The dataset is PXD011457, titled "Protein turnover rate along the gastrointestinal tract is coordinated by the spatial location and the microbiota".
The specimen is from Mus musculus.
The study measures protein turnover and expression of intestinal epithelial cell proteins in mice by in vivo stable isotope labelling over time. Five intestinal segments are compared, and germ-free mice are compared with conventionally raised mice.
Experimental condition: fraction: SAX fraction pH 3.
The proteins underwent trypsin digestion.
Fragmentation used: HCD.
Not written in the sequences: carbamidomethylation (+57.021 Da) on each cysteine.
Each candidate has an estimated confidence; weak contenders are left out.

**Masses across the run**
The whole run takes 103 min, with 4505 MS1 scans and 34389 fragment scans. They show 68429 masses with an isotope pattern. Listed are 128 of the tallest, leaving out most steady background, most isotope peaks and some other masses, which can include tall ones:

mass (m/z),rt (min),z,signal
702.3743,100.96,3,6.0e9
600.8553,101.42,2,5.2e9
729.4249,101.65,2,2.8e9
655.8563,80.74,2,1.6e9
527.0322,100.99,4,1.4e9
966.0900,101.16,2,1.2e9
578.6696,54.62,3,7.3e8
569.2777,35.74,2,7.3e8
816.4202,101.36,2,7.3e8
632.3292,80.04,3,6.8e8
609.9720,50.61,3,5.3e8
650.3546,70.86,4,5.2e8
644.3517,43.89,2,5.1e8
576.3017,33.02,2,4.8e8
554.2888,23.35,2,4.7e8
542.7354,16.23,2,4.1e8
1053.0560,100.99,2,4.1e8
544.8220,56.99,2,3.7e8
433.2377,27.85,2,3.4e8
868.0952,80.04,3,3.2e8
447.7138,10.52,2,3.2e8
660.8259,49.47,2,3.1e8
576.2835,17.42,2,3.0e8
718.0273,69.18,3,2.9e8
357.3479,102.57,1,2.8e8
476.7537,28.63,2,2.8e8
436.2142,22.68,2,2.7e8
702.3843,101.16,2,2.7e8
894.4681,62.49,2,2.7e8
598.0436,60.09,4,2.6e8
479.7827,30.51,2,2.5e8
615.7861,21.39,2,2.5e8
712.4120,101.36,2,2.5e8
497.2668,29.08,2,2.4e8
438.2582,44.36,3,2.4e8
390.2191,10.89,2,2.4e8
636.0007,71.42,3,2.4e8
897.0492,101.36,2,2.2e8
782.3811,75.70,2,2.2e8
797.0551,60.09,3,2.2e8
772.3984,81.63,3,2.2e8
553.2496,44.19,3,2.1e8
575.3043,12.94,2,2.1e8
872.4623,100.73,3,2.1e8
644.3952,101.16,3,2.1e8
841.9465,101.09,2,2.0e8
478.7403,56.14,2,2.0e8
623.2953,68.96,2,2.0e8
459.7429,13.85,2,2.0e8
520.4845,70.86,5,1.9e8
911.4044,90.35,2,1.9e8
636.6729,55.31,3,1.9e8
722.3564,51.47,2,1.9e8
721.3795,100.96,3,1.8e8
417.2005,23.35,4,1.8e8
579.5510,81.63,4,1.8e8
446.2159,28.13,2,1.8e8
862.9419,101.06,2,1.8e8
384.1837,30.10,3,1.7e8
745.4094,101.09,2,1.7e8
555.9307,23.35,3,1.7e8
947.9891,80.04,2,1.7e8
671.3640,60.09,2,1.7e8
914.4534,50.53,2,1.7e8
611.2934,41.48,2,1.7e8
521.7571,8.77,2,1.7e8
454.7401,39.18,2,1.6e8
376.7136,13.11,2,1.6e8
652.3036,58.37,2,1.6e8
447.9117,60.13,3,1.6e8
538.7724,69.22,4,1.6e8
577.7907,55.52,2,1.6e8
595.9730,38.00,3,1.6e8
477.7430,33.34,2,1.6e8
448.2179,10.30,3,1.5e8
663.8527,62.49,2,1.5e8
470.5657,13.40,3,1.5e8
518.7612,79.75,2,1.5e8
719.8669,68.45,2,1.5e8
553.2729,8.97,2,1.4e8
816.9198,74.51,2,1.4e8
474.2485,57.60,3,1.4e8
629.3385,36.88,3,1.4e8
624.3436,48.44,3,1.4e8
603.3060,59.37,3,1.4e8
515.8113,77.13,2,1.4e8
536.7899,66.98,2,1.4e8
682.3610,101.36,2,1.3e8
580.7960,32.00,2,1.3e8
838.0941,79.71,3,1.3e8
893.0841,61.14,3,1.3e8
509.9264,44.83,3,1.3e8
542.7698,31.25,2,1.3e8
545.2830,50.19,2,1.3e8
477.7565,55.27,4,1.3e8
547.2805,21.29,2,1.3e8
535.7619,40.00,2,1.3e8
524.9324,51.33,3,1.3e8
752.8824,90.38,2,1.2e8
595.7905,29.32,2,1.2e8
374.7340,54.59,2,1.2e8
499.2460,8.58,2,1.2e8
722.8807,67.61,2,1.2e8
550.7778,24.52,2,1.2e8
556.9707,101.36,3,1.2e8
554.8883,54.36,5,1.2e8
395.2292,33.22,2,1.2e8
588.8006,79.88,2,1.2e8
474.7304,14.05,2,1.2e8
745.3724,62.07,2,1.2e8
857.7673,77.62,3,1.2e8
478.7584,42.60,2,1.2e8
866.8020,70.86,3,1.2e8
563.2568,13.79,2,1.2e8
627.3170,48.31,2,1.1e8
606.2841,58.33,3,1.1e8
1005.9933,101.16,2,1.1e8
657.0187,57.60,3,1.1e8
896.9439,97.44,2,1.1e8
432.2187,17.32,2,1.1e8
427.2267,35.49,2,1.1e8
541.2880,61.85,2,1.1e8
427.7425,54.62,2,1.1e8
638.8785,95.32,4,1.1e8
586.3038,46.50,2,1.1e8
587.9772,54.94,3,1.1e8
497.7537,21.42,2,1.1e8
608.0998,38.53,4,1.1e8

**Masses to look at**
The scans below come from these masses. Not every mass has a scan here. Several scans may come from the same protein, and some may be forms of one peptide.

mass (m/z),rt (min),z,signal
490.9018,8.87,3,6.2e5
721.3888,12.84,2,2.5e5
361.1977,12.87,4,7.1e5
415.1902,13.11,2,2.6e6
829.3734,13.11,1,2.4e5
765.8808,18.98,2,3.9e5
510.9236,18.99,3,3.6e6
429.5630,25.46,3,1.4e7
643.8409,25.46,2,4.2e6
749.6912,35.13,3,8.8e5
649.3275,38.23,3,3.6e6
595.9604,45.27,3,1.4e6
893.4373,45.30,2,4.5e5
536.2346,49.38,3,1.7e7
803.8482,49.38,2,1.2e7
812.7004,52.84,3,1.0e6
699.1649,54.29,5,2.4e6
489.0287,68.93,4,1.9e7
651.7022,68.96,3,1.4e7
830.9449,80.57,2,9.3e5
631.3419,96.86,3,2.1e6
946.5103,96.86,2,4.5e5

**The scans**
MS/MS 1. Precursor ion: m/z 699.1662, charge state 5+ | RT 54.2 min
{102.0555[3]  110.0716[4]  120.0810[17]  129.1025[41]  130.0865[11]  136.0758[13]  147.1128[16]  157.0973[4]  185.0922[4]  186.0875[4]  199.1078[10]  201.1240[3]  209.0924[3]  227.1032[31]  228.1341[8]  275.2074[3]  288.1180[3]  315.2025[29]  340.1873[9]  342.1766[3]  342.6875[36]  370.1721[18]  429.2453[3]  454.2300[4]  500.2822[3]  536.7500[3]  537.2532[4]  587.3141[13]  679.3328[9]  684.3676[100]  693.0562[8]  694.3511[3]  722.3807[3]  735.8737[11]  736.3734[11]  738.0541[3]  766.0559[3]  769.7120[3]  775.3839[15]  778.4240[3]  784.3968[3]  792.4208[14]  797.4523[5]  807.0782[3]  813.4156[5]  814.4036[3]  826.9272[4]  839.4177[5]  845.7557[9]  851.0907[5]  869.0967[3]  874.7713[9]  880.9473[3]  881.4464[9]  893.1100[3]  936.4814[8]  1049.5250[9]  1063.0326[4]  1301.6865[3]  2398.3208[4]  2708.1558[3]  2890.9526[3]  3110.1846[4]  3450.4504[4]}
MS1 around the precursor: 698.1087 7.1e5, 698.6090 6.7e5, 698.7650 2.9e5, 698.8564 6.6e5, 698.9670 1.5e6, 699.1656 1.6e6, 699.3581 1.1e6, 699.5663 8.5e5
What each peak is:
ion	m/z
a_1	102.0555
immonium H	110.0716
y_1-H2O	129.1025
y_1-NH3	130.0865
immonium Y	136.0758
y_1	147.1128
int PS-CO	157.0973
int PS	185.0922
int NA	186.0875
int PE-CO	199.1078
y_2-NH3	201.1240
int PE-H2O	209.0924
int PE	227.1032
int LN	228.1341
y_3	315.2025
int PEL	340.1873
y_7^2+	342.6875
int PSAN	370.1721
y_4	429.2453
int PELN	454.2300
y_5	500.2822
b_8^2+	536.7500
b_8^2+ M+1	537.2532
y_6	587.3141
b_11^2+	679.3328
y_7	684.3676
b_12^2+	735.8737
b_12^2+ M+1	736.3734
b_19^3+	775.3839
b_13^2+	792.4208
y_8	797.4523
b_21^3+	851.0907
b_22^3+	874.7713
b_15^2+	936.4814
b_17^2+	1049.5250
Match: ERYQSHRDTIALLCKPEPELNAAIPSANPAK picked at isotope +2
Confidence in the match: 0.98
Other contenders: n/a
Protein: Programmed cell death 6-interacting protein (Pdcd6ip, Q9WU78)

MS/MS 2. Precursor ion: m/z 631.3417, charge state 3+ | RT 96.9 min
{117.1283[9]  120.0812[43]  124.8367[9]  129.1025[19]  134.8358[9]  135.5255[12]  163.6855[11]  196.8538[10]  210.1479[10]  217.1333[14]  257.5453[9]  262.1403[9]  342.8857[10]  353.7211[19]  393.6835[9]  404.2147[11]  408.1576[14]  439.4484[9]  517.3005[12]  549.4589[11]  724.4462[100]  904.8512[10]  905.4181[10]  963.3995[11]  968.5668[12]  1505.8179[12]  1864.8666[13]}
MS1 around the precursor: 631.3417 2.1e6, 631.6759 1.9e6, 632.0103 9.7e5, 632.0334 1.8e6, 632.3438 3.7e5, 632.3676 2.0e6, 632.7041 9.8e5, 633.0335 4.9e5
What each peak is:
ion	m/z
immonium F	120.0812
y_1-H2O	129.1025
y_2	262.1403
b_6-H2O^2+	353.7211
y_4	404.2147
int FME	408.1576
y_5	517.3005
b_6	724.4462
b_8	968.5668
Match: QVRILNPFFMEIAADK
Confidence in the match: 0.90
Other contenders: n/a
Protein: CMP-N-acetylneuraminate-beta-galactosamide-alpha-2,3-sialyltransferase 4 (St3gal4, Q91Y74)

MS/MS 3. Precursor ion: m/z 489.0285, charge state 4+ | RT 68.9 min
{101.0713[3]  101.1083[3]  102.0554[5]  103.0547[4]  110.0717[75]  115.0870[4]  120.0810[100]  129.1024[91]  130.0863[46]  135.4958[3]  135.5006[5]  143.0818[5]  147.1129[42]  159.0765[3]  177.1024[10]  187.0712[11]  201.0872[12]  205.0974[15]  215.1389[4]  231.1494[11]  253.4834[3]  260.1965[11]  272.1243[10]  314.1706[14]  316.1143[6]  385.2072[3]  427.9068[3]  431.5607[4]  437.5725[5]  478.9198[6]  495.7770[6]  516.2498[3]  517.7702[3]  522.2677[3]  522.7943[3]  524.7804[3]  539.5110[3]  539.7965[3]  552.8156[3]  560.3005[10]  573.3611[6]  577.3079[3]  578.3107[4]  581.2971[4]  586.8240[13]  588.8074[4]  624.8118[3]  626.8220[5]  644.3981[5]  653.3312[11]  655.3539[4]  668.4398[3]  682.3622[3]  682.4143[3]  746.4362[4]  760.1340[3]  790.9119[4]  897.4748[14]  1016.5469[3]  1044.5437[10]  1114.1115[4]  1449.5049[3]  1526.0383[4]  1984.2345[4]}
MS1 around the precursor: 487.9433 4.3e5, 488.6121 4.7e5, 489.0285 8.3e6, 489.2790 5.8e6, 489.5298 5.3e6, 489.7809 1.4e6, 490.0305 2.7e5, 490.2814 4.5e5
What each peak is:
ion	m/z
immonium Q	101.0713
a_1	101.1083
immonium E	102.0554
immonium H	110.0717
int AA-CO	115.0870
immonium F	120.0810
y_1-H2O	129.1024
y_1-NH3	130.0863
int AA	143.0818
y_1	147.1129
int GE-CO	159.0765
int FG-CO	177.1024
int GE	187.0712
int AE	201.0872
int FG	205.0974
y_2	260.1965
int AAE	272.1243
int EIA	314.1706
int GEE	316.1143
int AAEL	385.2072
b_9^2+	522.7943
y_5	573.3611
b_10-NH3^2+	578.3107
b_10^2+	586.8240
y_6	644.3981
b_11^2+	655.3539
b_12-NH3^2+	682.3622
y_13^2+	746.4362
b_14^2+	790.9119
Match: KFGEEIARLQHAAELIK
Confidence in the match: 0.99
Other contenders: n/a
Protein: Programmed cell death 6-interacting protein (Pdcd6ip, Q9WU78)

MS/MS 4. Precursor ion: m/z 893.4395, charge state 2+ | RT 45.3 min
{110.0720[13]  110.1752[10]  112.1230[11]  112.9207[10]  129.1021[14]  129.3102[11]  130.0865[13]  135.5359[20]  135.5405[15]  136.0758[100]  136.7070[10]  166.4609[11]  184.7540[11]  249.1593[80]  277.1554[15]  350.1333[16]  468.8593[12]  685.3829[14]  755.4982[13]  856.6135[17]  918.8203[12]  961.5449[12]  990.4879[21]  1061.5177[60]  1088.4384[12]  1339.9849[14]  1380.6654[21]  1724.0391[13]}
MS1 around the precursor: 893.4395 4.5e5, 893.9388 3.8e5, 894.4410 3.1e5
What each peak is:
ion	m/z
y_1-H2O	129.1021
y_1-NH3	130.0865
immonium Y	136.0758
a_2	249.1593
b_2	277.1554
int EGY	350.1333
y_8	990.4879
y_9	1061.5177
y_12	1380.6654
Match: YLEGYVATLNRDDEK
Confidence in the match: 0.90
Other contenders: n/a
Protein: cGMP-dependent protein kinase 2 (Prkg2, Q61410)

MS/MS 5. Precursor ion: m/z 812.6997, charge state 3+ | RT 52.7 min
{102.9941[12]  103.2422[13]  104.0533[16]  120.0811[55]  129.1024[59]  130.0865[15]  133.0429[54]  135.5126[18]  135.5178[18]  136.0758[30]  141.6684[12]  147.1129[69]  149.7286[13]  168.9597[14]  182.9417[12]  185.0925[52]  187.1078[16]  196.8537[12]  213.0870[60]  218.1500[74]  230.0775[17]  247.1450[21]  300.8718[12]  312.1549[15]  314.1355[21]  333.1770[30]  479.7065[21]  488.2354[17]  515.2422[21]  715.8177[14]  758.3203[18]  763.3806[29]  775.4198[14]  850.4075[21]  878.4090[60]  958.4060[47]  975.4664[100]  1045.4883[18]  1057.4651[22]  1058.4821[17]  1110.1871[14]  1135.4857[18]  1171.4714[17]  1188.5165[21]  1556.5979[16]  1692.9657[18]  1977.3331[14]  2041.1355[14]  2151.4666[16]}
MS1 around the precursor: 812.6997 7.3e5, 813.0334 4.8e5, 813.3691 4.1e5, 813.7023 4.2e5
What each peak is:
ion	m/z
immonium M	104.0533
y_1-H2O	129.1024
y_1-NH3	130.0865
immonium C(cam)	133.0429
y_1	147.1129
a_2	185.0925
b_2	213.0870
y_2	218.1500
b_3	312.1549
int PDT	314.1355
y_3	333.1770
b_8^2+	479.7065
y_9^2+	488.2354
y_7	763.3806
y_8	878.4090
b_8	958.4060
y_9	975.4664
b_9	1057.4651
y_10	1135.4857
b_10	1188.5165
Match: DPVQCSRDVMICPDTSLEDAK
Confidence in the match: 0.99
Other contenders: n/a
Protein: Parkinson disease protein 7 homolog (Park7, Q99LX0)

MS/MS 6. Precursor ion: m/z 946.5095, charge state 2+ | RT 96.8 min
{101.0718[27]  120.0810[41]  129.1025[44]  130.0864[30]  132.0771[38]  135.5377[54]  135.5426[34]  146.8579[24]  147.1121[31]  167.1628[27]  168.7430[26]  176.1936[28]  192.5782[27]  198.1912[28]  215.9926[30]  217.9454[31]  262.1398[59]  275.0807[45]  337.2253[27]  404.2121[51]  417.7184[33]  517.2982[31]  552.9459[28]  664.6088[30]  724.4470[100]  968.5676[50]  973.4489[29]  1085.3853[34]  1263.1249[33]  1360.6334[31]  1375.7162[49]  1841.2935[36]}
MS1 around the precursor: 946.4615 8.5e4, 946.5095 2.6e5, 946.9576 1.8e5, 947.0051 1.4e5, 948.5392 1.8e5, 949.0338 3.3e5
The same neutral mass as scan 2, in a different charge state and at about the same time. Shared peaks include that scan's b_6, b_8, y_2, y_4 and y_5.
What each peak is:
ion	m/z
a_1	101.0718
immonium F	120.0810
y_1-H2O	129.1025
y_1-NH3	130.0864
y_1	147.1121
y_2	262.1398
y_4	404.2121
y_5	517.2982
b_6	724.4470
b_8	968.5676
b_11	1375.7162
Match: QVRILNPFFMEIAADK
Confidence in the match: 0.90
Other contenders: n/a
Protein: CMP-N-acetylneuraminate-beta-galactosamide-alpha-2,3-sialyltransferase 4 (St3gal4, Q91Y74)

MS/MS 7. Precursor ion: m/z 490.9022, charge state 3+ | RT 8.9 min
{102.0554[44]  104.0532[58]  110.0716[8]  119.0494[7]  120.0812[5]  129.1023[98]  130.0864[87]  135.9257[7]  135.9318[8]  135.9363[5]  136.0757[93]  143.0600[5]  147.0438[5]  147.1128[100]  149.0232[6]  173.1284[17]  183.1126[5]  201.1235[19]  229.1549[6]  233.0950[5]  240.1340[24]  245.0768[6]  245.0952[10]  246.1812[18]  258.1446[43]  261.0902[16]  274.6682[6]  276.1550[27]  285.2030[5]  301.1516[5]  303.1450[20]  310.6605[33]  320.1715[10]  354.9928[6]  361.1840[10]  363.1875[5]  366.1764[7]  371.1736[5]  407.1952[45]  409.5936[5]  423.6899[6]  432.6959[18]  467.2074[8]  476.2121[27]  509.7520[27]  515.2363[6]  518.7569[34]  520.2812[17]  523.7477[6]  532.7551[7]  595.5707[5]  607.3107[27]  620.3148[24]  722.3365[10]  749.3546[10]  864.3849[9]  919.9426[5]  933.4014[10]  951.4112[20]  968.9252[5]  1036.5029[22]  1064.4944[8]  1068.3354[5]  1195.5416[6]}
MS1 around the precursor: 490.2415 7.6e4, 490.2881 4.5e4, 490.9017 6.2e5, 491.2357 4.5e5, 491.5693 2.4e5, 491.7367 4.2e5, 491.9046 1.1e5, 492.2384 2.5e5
What each peak is:
ion	m/z
immonium E	102.0554
immonium M	104.0532
y_1-H2O	129.1023
y_1-NH3	130.0864
immonium Y	136.0757
y_1	147.1128
int SL-CO	173.1284
int SL-H2O	183.1126
int SL	201.1235
int ME-CO	233.0950
int DE	245.0768
y_2-H2O	258.1446
int ME	261.0902
y_2	276.1550
int RK	285.2030
int KGD	301.1516
b_2-NH3	303.1450
b_5^2+	310.6605
b_2	320.1715
b_6-H2O^2+	366.1764
y_3	407.1952
b_7-H2O^2+	423.6899
b_7^2+	432.6959
b_8-H2O^2+	467.2074
b_8^2+	476.2121
y_4	520.2812
b_9-H2O^2+	523.7477
b_9^2+	532.7551
y_5	607.3107
b_5	620.3148
y_6	722.3365
b_6	749.3546
b_7	864.3849
b_8-H2O	933.4014
b_8	951.4112
a_9	1036.5029
b_9	1064.4944
b_10	1195.5416
Match: YRKGDEDSLMEK
Confidence in the match: 0.99
Other contenders: n/a
Protein: Dynamin-binding protein (Dnmbp, Q6TXD4)

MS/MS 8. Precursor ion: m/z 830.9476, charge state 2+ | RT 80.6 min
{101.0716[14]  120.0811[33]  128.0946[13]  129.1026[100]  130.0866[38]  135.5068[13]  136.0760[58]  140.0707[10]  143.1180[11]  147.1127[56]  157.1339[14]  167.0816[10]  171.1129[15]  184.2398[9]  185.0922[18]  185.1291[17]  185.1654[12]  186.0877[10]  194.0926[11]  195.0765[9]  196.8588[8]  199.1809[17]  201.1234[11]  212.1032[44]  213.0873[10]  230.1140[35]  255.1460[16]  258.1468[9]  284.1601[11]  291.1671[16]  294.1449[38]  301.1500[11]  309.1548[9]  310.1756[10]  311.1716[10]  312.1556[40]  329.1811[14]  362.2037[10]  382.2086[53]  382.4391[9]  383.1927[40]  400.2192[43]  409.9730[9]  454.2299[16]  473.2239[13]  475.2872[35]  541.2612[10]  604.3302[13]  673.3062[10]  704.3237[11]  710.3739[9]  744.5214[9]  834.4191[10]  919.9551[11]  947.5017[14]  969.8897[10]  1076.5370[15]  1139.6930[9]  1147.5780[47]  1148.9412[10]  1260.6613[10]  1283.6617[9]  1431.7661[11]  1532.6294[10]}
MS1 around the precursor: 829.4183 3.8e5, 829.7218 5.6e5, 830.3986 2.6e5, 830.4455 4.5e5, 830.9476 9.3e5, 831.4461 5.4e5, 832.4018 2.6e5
What each peak is:
ion	m/z
a_1	101.0716
y_1-H2O	129.1026
y_1-NH3	130.0866
int VA-CO	143.1180
y_1	147.1127
int AI-CO	157.1339
int VA	171.1129
int AI	185.1291
int TV	201.1234
b_2-H2O	212.1032
b_2-NH3	213.0873
b_2	230.1140
b_3-H2O	311.1716
b_3-NH3	312.1556
b_3	329.1811
y_3	362.2037
b_4-H2O	382.2086
b_4-NH3	383.1927
b_4	400.2192
int ELTE	473.2239
y_4	475.2872
y_5	604.3302
y_7	834.4191
y_8	947.5017
y_9	1076.5370
y_10	1147.5780
y_11	1260.6613
Match: QTVAIAELTEELQSK picked at isotope +1
Confidence in the match: 0.99
Other contenders: n/a
Protein: cGMP-dependent protein kinase 2 (Prkg2, Q61410)

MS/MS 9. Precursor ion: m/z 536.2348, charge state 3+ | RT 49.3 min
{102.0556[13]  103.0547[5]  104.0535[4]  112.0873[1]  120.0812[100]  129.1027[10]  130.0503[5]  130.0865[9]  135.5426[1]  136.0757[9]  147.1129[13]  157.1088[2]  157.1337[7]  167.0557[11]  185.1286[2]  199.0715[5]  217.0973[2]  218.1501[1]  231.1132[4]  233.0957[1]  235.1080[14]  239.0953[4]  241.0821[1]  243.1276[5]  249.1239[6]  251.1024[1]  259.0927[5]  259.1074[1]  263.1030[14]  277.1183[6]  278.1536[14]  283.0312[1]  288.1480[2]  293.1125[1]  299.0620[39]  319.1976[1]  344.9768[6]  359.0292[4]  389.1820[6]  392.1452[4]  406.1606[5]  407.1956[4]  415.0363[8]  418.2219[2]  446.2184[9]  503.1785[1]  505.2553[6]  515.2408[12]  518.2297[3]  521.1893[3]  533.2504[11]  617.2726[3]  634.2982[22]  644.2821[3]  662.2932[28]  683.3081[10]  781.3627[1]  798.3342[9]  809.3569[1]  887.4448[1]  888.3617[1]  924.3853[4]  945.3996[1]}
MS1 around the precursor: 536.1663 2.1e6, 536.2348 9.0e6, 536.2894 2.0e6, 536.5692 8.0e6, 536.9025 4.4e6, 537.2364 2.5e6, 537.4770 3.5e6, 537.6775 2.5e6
What each peak is:
ion	m/z
immonium E	102.0556
immonium M	104.0535
immonium R-NH3	112.0873
immonium F	120.0812
y_1-H2O	129.1027
y_1-NH3	130.0865
y_1	147.1129
int MT	233.0957
int FD-CO	235.1080
int EE-H2O	241.0821
int EF-CO	249.1239
int EE	259.0927
int EF-H2O	259.1074
int FD	263.1030
int EF	277.1183
y_2	278.1536
b_2	288.1480
y_3-H2O	389.1820
int EFD	392.1452
int FEE	406.1606
y_3	407.1956
a_4	418.2219
b_4	446.2184
a_5	505.2553
b_5-H2O	515.2408
y_4-H2O	518.2297
int DFEE	521.1893
b_5	533.2504
a_6	634.2982
b_6-H2O	644.2821
b_6	662.2932
y_5	683.3081
a_7	781.3627
y_6	798.3342
b_7	809.3569
b_8	924.3853
y_7	945.3996
Match: RMTGSEFDFEEMK
Confidence in the match: 0.99
Other contenders: n/a
Protein: Rab GDP dissociation inhibitor beta (Gdi2, Q61598)

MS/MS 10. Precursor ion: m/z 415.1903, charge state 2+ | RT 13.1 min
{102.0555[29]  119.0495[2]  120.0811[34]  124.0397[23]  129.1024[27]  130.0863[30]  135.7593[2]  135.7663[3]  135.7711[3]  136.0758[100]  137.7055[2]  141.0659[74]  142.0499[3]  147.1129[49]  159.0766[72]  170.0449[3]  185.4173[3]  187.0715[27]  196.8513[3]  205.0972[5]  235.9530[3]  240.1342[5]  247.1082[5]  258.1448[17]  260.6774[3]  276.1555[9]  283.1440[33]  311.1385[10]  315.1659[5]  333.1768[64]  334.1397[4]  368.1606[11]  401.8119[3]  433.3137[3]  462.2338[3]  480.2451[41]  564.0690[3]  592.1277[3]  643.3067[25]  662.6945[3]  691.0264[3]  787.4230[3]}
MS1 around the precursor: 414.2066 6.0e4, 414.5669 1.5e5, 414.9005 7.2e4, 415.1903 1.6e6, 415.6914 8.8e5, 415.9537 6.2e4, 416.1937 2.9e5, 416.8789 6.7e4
What each peak is:
ion	m/z
immonium E	102.0555
immonium F	120.0811
y_1-H2O	129.1024
y_1-NH3	130.0863
immonium Y	136.0758
y_1	147.1129
a_2	159.0766
b_2	187.0715
int FG	205.0972
y_2-H2O	258.1448
y_2	276.1555
int YF-CO	283.1440
int YF	311.1385
y_3-H2O	315.1659
y_3	333.1768
int FGE	334.1397
int YFG	368.1606
y_4-H2O	462.2338
y_4	480.2451
y_5	643.3067
Match: GEYFGEK
Confidence in the match: 0.99
Other contenders: n/a
Protein: cGMP-dependent protein kinase 2 (Prkg2, Q61410)

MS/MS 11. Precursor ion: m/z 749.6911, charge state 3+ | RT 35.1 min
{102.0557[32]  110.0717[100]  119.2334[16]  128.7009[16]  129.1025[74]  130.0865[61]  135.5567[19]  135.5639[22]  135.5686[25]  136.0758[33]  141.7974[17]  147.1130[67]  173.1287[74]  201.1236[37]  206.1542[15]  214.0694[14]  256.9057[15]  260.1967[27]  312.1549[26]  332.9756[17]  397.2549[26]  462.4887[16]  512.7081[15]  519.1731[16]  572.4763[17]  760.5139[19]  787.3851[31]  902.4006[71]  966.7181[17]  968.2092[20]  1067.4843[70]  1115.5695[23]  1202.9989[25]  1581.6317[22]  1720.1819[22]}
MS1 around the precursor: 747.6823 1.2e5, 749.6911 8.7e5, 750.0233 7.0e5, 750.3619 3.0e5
What each peak is:
ion	m/z
immonium E	102.0557
immonium H	110.0717
y_1-H2O	129.1025
y_1-NH3	130.0865
y_1	147.1130
a_2	173.1287
b_2	201.1236
y_2	260.1967
b_3-H2O	312.1549
y_3	397.2549
y_6	787.3851
y_7	902.4006
y_18^2+	1067.4843
b_10	1115.5695
Match: LSEVERSLSNTEDECTHLK
Confidence in the match: 0.90
Other contenders: n/a
Protein: Sarcolemmal membrane-associated protein (Slmap, Q3URD3)

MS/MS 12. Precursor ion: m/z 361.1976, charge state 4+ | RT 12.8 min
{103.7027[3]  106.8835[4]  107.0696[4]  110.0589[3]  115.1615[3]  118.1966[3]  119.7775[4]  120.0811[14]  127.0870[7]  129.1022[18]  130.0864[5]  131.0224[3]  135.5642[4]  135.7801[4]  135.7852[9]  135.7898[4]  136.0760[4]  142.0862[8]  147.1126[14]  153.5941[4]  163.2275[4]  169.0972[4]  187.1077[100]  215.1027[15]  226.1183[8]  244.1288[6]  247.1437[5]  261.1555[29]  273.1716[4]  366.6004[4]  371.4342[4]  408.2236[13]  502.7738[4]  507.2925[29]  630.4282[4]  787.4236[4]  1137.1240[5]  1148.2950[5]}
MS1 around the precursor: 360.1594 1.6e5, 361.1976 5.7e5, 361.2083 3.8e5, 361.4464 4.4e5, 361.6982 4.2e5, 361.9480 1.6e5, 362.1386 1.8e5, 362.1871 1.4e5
What each peak is:
ion	m/z
immonium F	120.0811
y_1-H2O	129.1022
y_1-NH3	130.0864
y_1	147.1126
y_2-NH3	244.1288
y_2	261.1555
y_3	408.2236
Match: EIIEHGIELFNK
Confidence in the match: 0.90
Other contenders: n/a
Protein: Brefeldin A-inhibited guanine nucleotide-exchange protein 2 (Arfgef2, A2A5R2)

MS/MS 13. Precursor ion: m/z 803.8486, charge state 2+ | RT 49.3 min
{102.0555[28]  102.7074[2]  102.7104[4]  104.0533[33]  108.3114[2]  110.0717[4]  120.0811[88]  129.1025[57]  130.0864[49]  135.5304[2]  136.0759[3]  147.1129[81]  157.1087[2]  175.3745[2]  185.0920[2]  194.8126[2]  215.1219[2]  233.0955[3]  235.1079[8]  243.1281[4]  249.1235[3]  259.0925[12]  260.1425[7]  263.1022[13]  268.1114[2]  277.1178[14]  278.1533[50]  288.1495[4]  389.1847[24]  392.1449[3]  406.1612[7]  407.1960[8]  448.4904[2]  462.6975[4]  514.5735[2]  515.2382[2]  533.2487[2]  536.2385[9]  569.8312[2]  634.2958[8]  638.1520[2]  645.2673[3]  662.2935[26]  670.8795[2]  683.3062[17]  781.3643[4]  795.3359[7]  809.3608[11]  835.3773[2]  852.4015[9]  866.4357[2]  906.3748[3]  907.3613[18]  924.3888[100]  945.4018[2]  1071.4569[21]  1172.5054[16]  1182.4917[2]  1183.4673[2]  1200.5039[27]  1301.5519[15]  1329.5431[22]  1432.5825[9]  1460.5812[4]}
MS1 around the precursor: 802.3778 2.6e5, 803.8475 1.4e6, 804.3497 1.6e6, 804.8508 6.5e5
Same neutral mass as scan 9, in a different charge state and at about the same time. Recurring here: that scan's b_6, b_7, b_8, y_1, y_2, y_3, y_5 and y_7.
What each peak is:
ion	m/z
immonium E	102.0555
immonium M	104.0533
immonium F	120.0811
y_1-H2O	129.1025
y_1-NH3	130.0864
y_1	147.1129
int MT	233.0955
int FD-CO	235.1079
int EF-CO	249.1235
int EE	259.0925
y_2-H2O	260.1425
int FD	263.1022
int EF	277.1178
y_2	278.1533
b_2	288.1495
y_3-H2O	389.1847
int EFD	392.1449
int FEE	406.1612
y_3	407.1960
b_8^2+	462.6975
b_5-H2O	515.2382
b_5	533.2487
y_4	536.2385
a_6	634.2958
b_6-NH3	645.2673
b_6	662.2935
y_5	683.3062
a_7	781.3643
precursor-NH3^2+	795.3359
b_7	809.3608
b_8-H2O	906.3748
b_8-NH3	907.3613
b_8	924.3888
y_7	945.4018
b_9	1071.4569
a_10	1172.5054
b_10-H2O	1182.4917
b_10-NH3	1183.4673
b_10	1200.5039
a_11	1301.5519
b_11	1329.5431
y_12-H2O	1432.5825
b_12	1460.5812
Match: RMTGSEFDFEEMK
Confidence in the match: 0.99
Other contenders: n/a
Protein: Rab GDP dissociation inhibitor beta (Gdi2, Q61598)

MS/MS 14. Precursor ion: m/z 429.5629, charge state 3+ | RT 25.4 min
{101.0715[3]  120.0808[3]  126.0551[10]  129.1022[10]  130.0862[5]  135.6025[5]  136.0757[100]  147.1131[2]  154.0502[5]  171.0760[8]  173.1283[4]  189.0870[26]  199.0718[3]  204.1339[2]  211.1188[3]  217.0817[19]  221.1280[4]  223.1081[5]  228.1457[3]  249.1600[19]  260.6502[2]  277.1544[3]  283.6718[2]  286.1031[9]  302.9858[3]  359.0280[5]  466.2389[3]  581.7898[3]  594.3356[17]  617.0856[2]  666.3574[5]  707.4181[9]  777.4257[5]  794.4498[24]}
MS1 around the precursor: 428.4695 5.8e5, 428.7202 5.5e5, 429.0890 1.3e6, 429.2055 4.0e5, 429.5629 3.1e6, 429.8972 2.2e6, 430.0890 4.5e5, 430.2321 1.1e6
What each peak is:
ion	m/z
y_1-H2O	129.1022
y_1-NH3	130.0862
immonium Y	136.0757
y_1	147.1131
int SE-CO	189.0870
int SE-H2O	199.0718
y_2	204.1339
int SE	217.0817
int AR	228.1457
a_2	249.1600
b_2	277.1544
y_5	594.3356
y_6	707.4181
y_7-NH3	777.4257
y_7	794.4498
Match: LYSESLARYGK
Confidence in the match: 0.99
Other contenders: n/a
Protein: Rab GDP dissociation inhibitor beta (Gdi2, Q61598) (or a close relative)

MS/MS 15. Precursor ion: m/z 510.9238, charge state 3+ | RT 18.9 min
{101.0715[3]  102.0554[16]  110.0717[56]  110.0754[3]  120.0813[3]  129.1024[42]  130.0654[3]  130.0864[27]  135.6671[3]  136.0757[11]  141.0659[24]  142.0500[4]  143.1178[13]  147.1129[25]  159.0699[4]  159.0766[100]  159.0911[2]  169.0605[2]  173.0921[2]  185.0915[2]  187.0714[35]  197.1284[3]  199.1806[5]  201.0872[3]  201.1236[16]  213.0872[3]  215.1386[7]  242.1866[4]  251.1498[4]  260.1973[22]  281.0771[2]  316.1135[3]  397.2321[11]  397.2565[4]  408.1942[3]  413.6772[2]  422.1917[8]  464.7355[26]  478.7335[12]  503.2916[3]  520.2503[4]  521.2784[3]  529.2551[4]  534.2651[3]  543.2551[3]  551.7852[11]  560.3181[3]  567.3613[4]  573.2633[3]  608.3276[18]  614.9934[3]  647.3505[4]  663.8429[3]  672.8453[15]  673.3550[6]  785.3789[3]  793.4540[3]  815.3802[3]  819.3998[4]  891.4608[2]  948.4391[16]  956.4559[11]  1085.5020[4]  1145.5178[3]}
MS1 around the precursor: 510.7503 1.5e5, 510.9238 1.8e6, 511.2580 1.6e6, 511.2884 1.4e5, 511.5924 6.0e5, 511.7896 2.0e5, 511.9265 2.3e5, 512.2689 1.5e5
What each peak is:
ion	m/z
immonium Q	101.0715
immonium E	102.0554
immonium H	110.0717
y_1-H2O	129.1024
y_1-NH3	130.0864
immonium Y	136.0757
y_1	147.1129
a_2	159.0766
b_2-H2O	169.0605
int AE-CO	173.0921
b_2	187.0714
int AE	201.0872
y_2-H2O	242.1866
int HL	251.1498
y_2	260.1973
b_3	316.1135
y_3	397.2565
int QERE	543.2551
y_8^2+	551.7852
y_4	560.3181
y_9^2+	608.3276
y_10-H2O^2+	663.8429
y_10^2+	672.8453
Match: DAELQEREYHLK
Confidence in the match: 0.99
Other contenders: n/a
Protein: cGMP-dependent protein kinase 2 (Prkg2, Q61410)

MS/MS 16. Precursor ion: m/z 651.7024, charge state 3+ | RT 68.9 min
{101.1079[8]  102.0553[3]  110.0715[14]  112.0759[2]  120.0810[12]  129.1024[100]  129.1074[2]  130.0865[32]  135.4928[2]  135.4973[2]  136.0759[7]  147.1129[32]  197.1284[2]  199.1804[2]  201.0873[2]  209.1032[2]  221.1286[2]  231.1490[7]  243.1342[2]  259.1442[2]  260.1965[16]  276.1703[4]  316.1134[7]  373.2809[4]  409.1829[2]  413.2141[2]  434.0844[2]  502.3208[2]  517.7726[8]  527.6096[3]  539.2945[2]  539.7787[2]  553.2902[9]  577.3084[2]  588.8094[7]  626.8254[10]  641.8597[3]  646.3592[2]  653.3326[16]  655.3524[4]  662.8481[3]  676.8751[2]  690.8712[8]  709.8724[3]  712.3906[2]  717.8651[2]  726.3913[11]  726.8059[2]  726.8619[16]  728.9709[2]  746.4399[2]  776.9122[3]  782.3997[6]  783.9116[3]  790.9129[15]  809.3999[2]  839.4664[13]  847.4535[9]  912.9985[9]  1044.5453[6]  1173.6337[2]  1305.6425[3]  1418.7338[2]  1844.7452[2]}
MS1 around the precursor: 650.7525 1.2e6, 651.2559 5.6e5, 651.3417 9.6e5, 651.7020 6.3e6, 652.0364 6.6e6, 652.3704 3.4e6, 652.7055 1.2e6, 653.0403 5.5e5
Same neutral mass as scan 3, at another charge and at about the same time. Shared peaks include that scan's b_11^2+, b_14^2+, y_1, y_2 and y_13^2+.
What each peak is:
ion	m/z
a_1	101.1079
immonium E	102.0553
immonium H	110.0715
immonium F	120.0810
y_1-H2O	129.1024
y_1-NH3	130.0865
y_1	147.1129
int AE	201.0873
int HA	209.1032
int EI	243.1342
b_2-NH3	259.1442
y_2	260.1965
b_2	276.1703
int GEE	316.1134
y_3	373.2809
int HAAE	409.1829
y_4	502.3208
b_11^2+	655.3524
b_12^2+	690.8712
b_13^2+	726.3913
y_13^2+	746.4399
b_14-NH3^2+	782.3997
b_14^2+	790.9129
y_15^2+	839.4664
b_15^2+	847.4535
y_16^2+	912.9985
Match: KFGEEIARLQHAAELIK
Confidence in the match: 0.99
Other contenders: n/a
Protein: Programmed cell death 6-interacting protein (Pdcd6ip, Q9WU78)

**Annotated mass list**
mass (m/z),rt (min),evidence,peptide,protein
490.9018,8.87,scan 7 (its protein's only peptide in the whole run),YRKGDEDSLMEK,Dnmbp (rests on one peptide)
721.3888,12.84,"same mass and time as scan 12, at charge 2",EIIEHGIELFNK,Arfgef2
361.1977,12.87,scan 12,EIIEHGIELFNK,Arfgef2
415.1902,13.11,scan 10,GEYFGEK,Prkg2
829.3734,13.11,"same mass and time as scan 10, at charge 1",GEYFGEK,Prkg2
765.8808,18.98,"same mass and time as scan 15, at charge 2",DAELQEREYHLK,Prkg2
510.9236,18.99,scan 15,DAELQEREYHLK,Prkg2
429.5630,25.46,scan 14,LYSESLARYGK,Gdi2 (or a close relative)
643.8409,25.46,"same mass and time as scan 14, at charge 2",LYSESLARYGK,Gdi2 (or a close relative)
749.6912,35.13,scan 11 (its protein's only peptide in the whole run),LSEVERSLSNTEDECTHLK,Slmap (rests on one peptide)
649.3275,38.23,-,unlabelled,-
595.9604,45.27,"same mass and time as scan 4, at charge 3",YLEGYVATLNRDDEK,Prkg2
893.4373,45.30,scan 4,YLEGYVATLNRDDEK,Prkg2
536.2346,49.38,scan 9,RMTGSEFDFEEMK,Gdi2
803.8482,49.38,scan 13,RMTGSEFDFEEMK,Gdi2
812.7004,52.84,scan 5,DPVQCSRDVMICPDTSLEDAK,Park7
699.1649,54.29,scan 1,ERYQSHRDTIALLCKPEPELNAAIPSANPAK picked at isotope +2,Pdcd6ip
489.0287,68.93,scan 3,KFGEEIARLQHAAELIK,Pdcd6ip
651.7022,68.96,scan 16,KFGEEIARLQHAAELIK,Pdcd6ip
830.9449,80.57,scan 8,QTVAIAELTEELQSK picked at isotope +1,Prkg2
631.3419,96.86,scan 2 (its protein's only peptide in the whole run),QVRILNPFFMEIAADK,St3gal4 (rests on one peptide)
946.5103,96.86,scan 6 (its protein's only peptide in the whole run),QVRILNPFFMEIAADK,St3gal4 (rests on one peptide)

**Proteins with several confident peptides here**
- Scans 1, 3 and 16: 2 peptides of Programmed cell death 6-interacting protein (Pdcd6ip, Q9WU78). These scans cover residues 269-285 and 511-541 of its 869 residues.
- Scans 4, 8, 10 and 15: 4 peptides of cGMP-dependent protein kinase 2 (Prkg2, Q61410). These scans cover residues 41-52, 61-75, 352-358 and 400-414 of its 762 residues.
- Scans 9, 13 and 14: 2 peptides of Rab GDP dissociation inhibitor beta (Gdi2, Q61598). These scans cover residues 211-221 and 423-435 of its 445 residues. 1 of the peptides could also come from a close relative.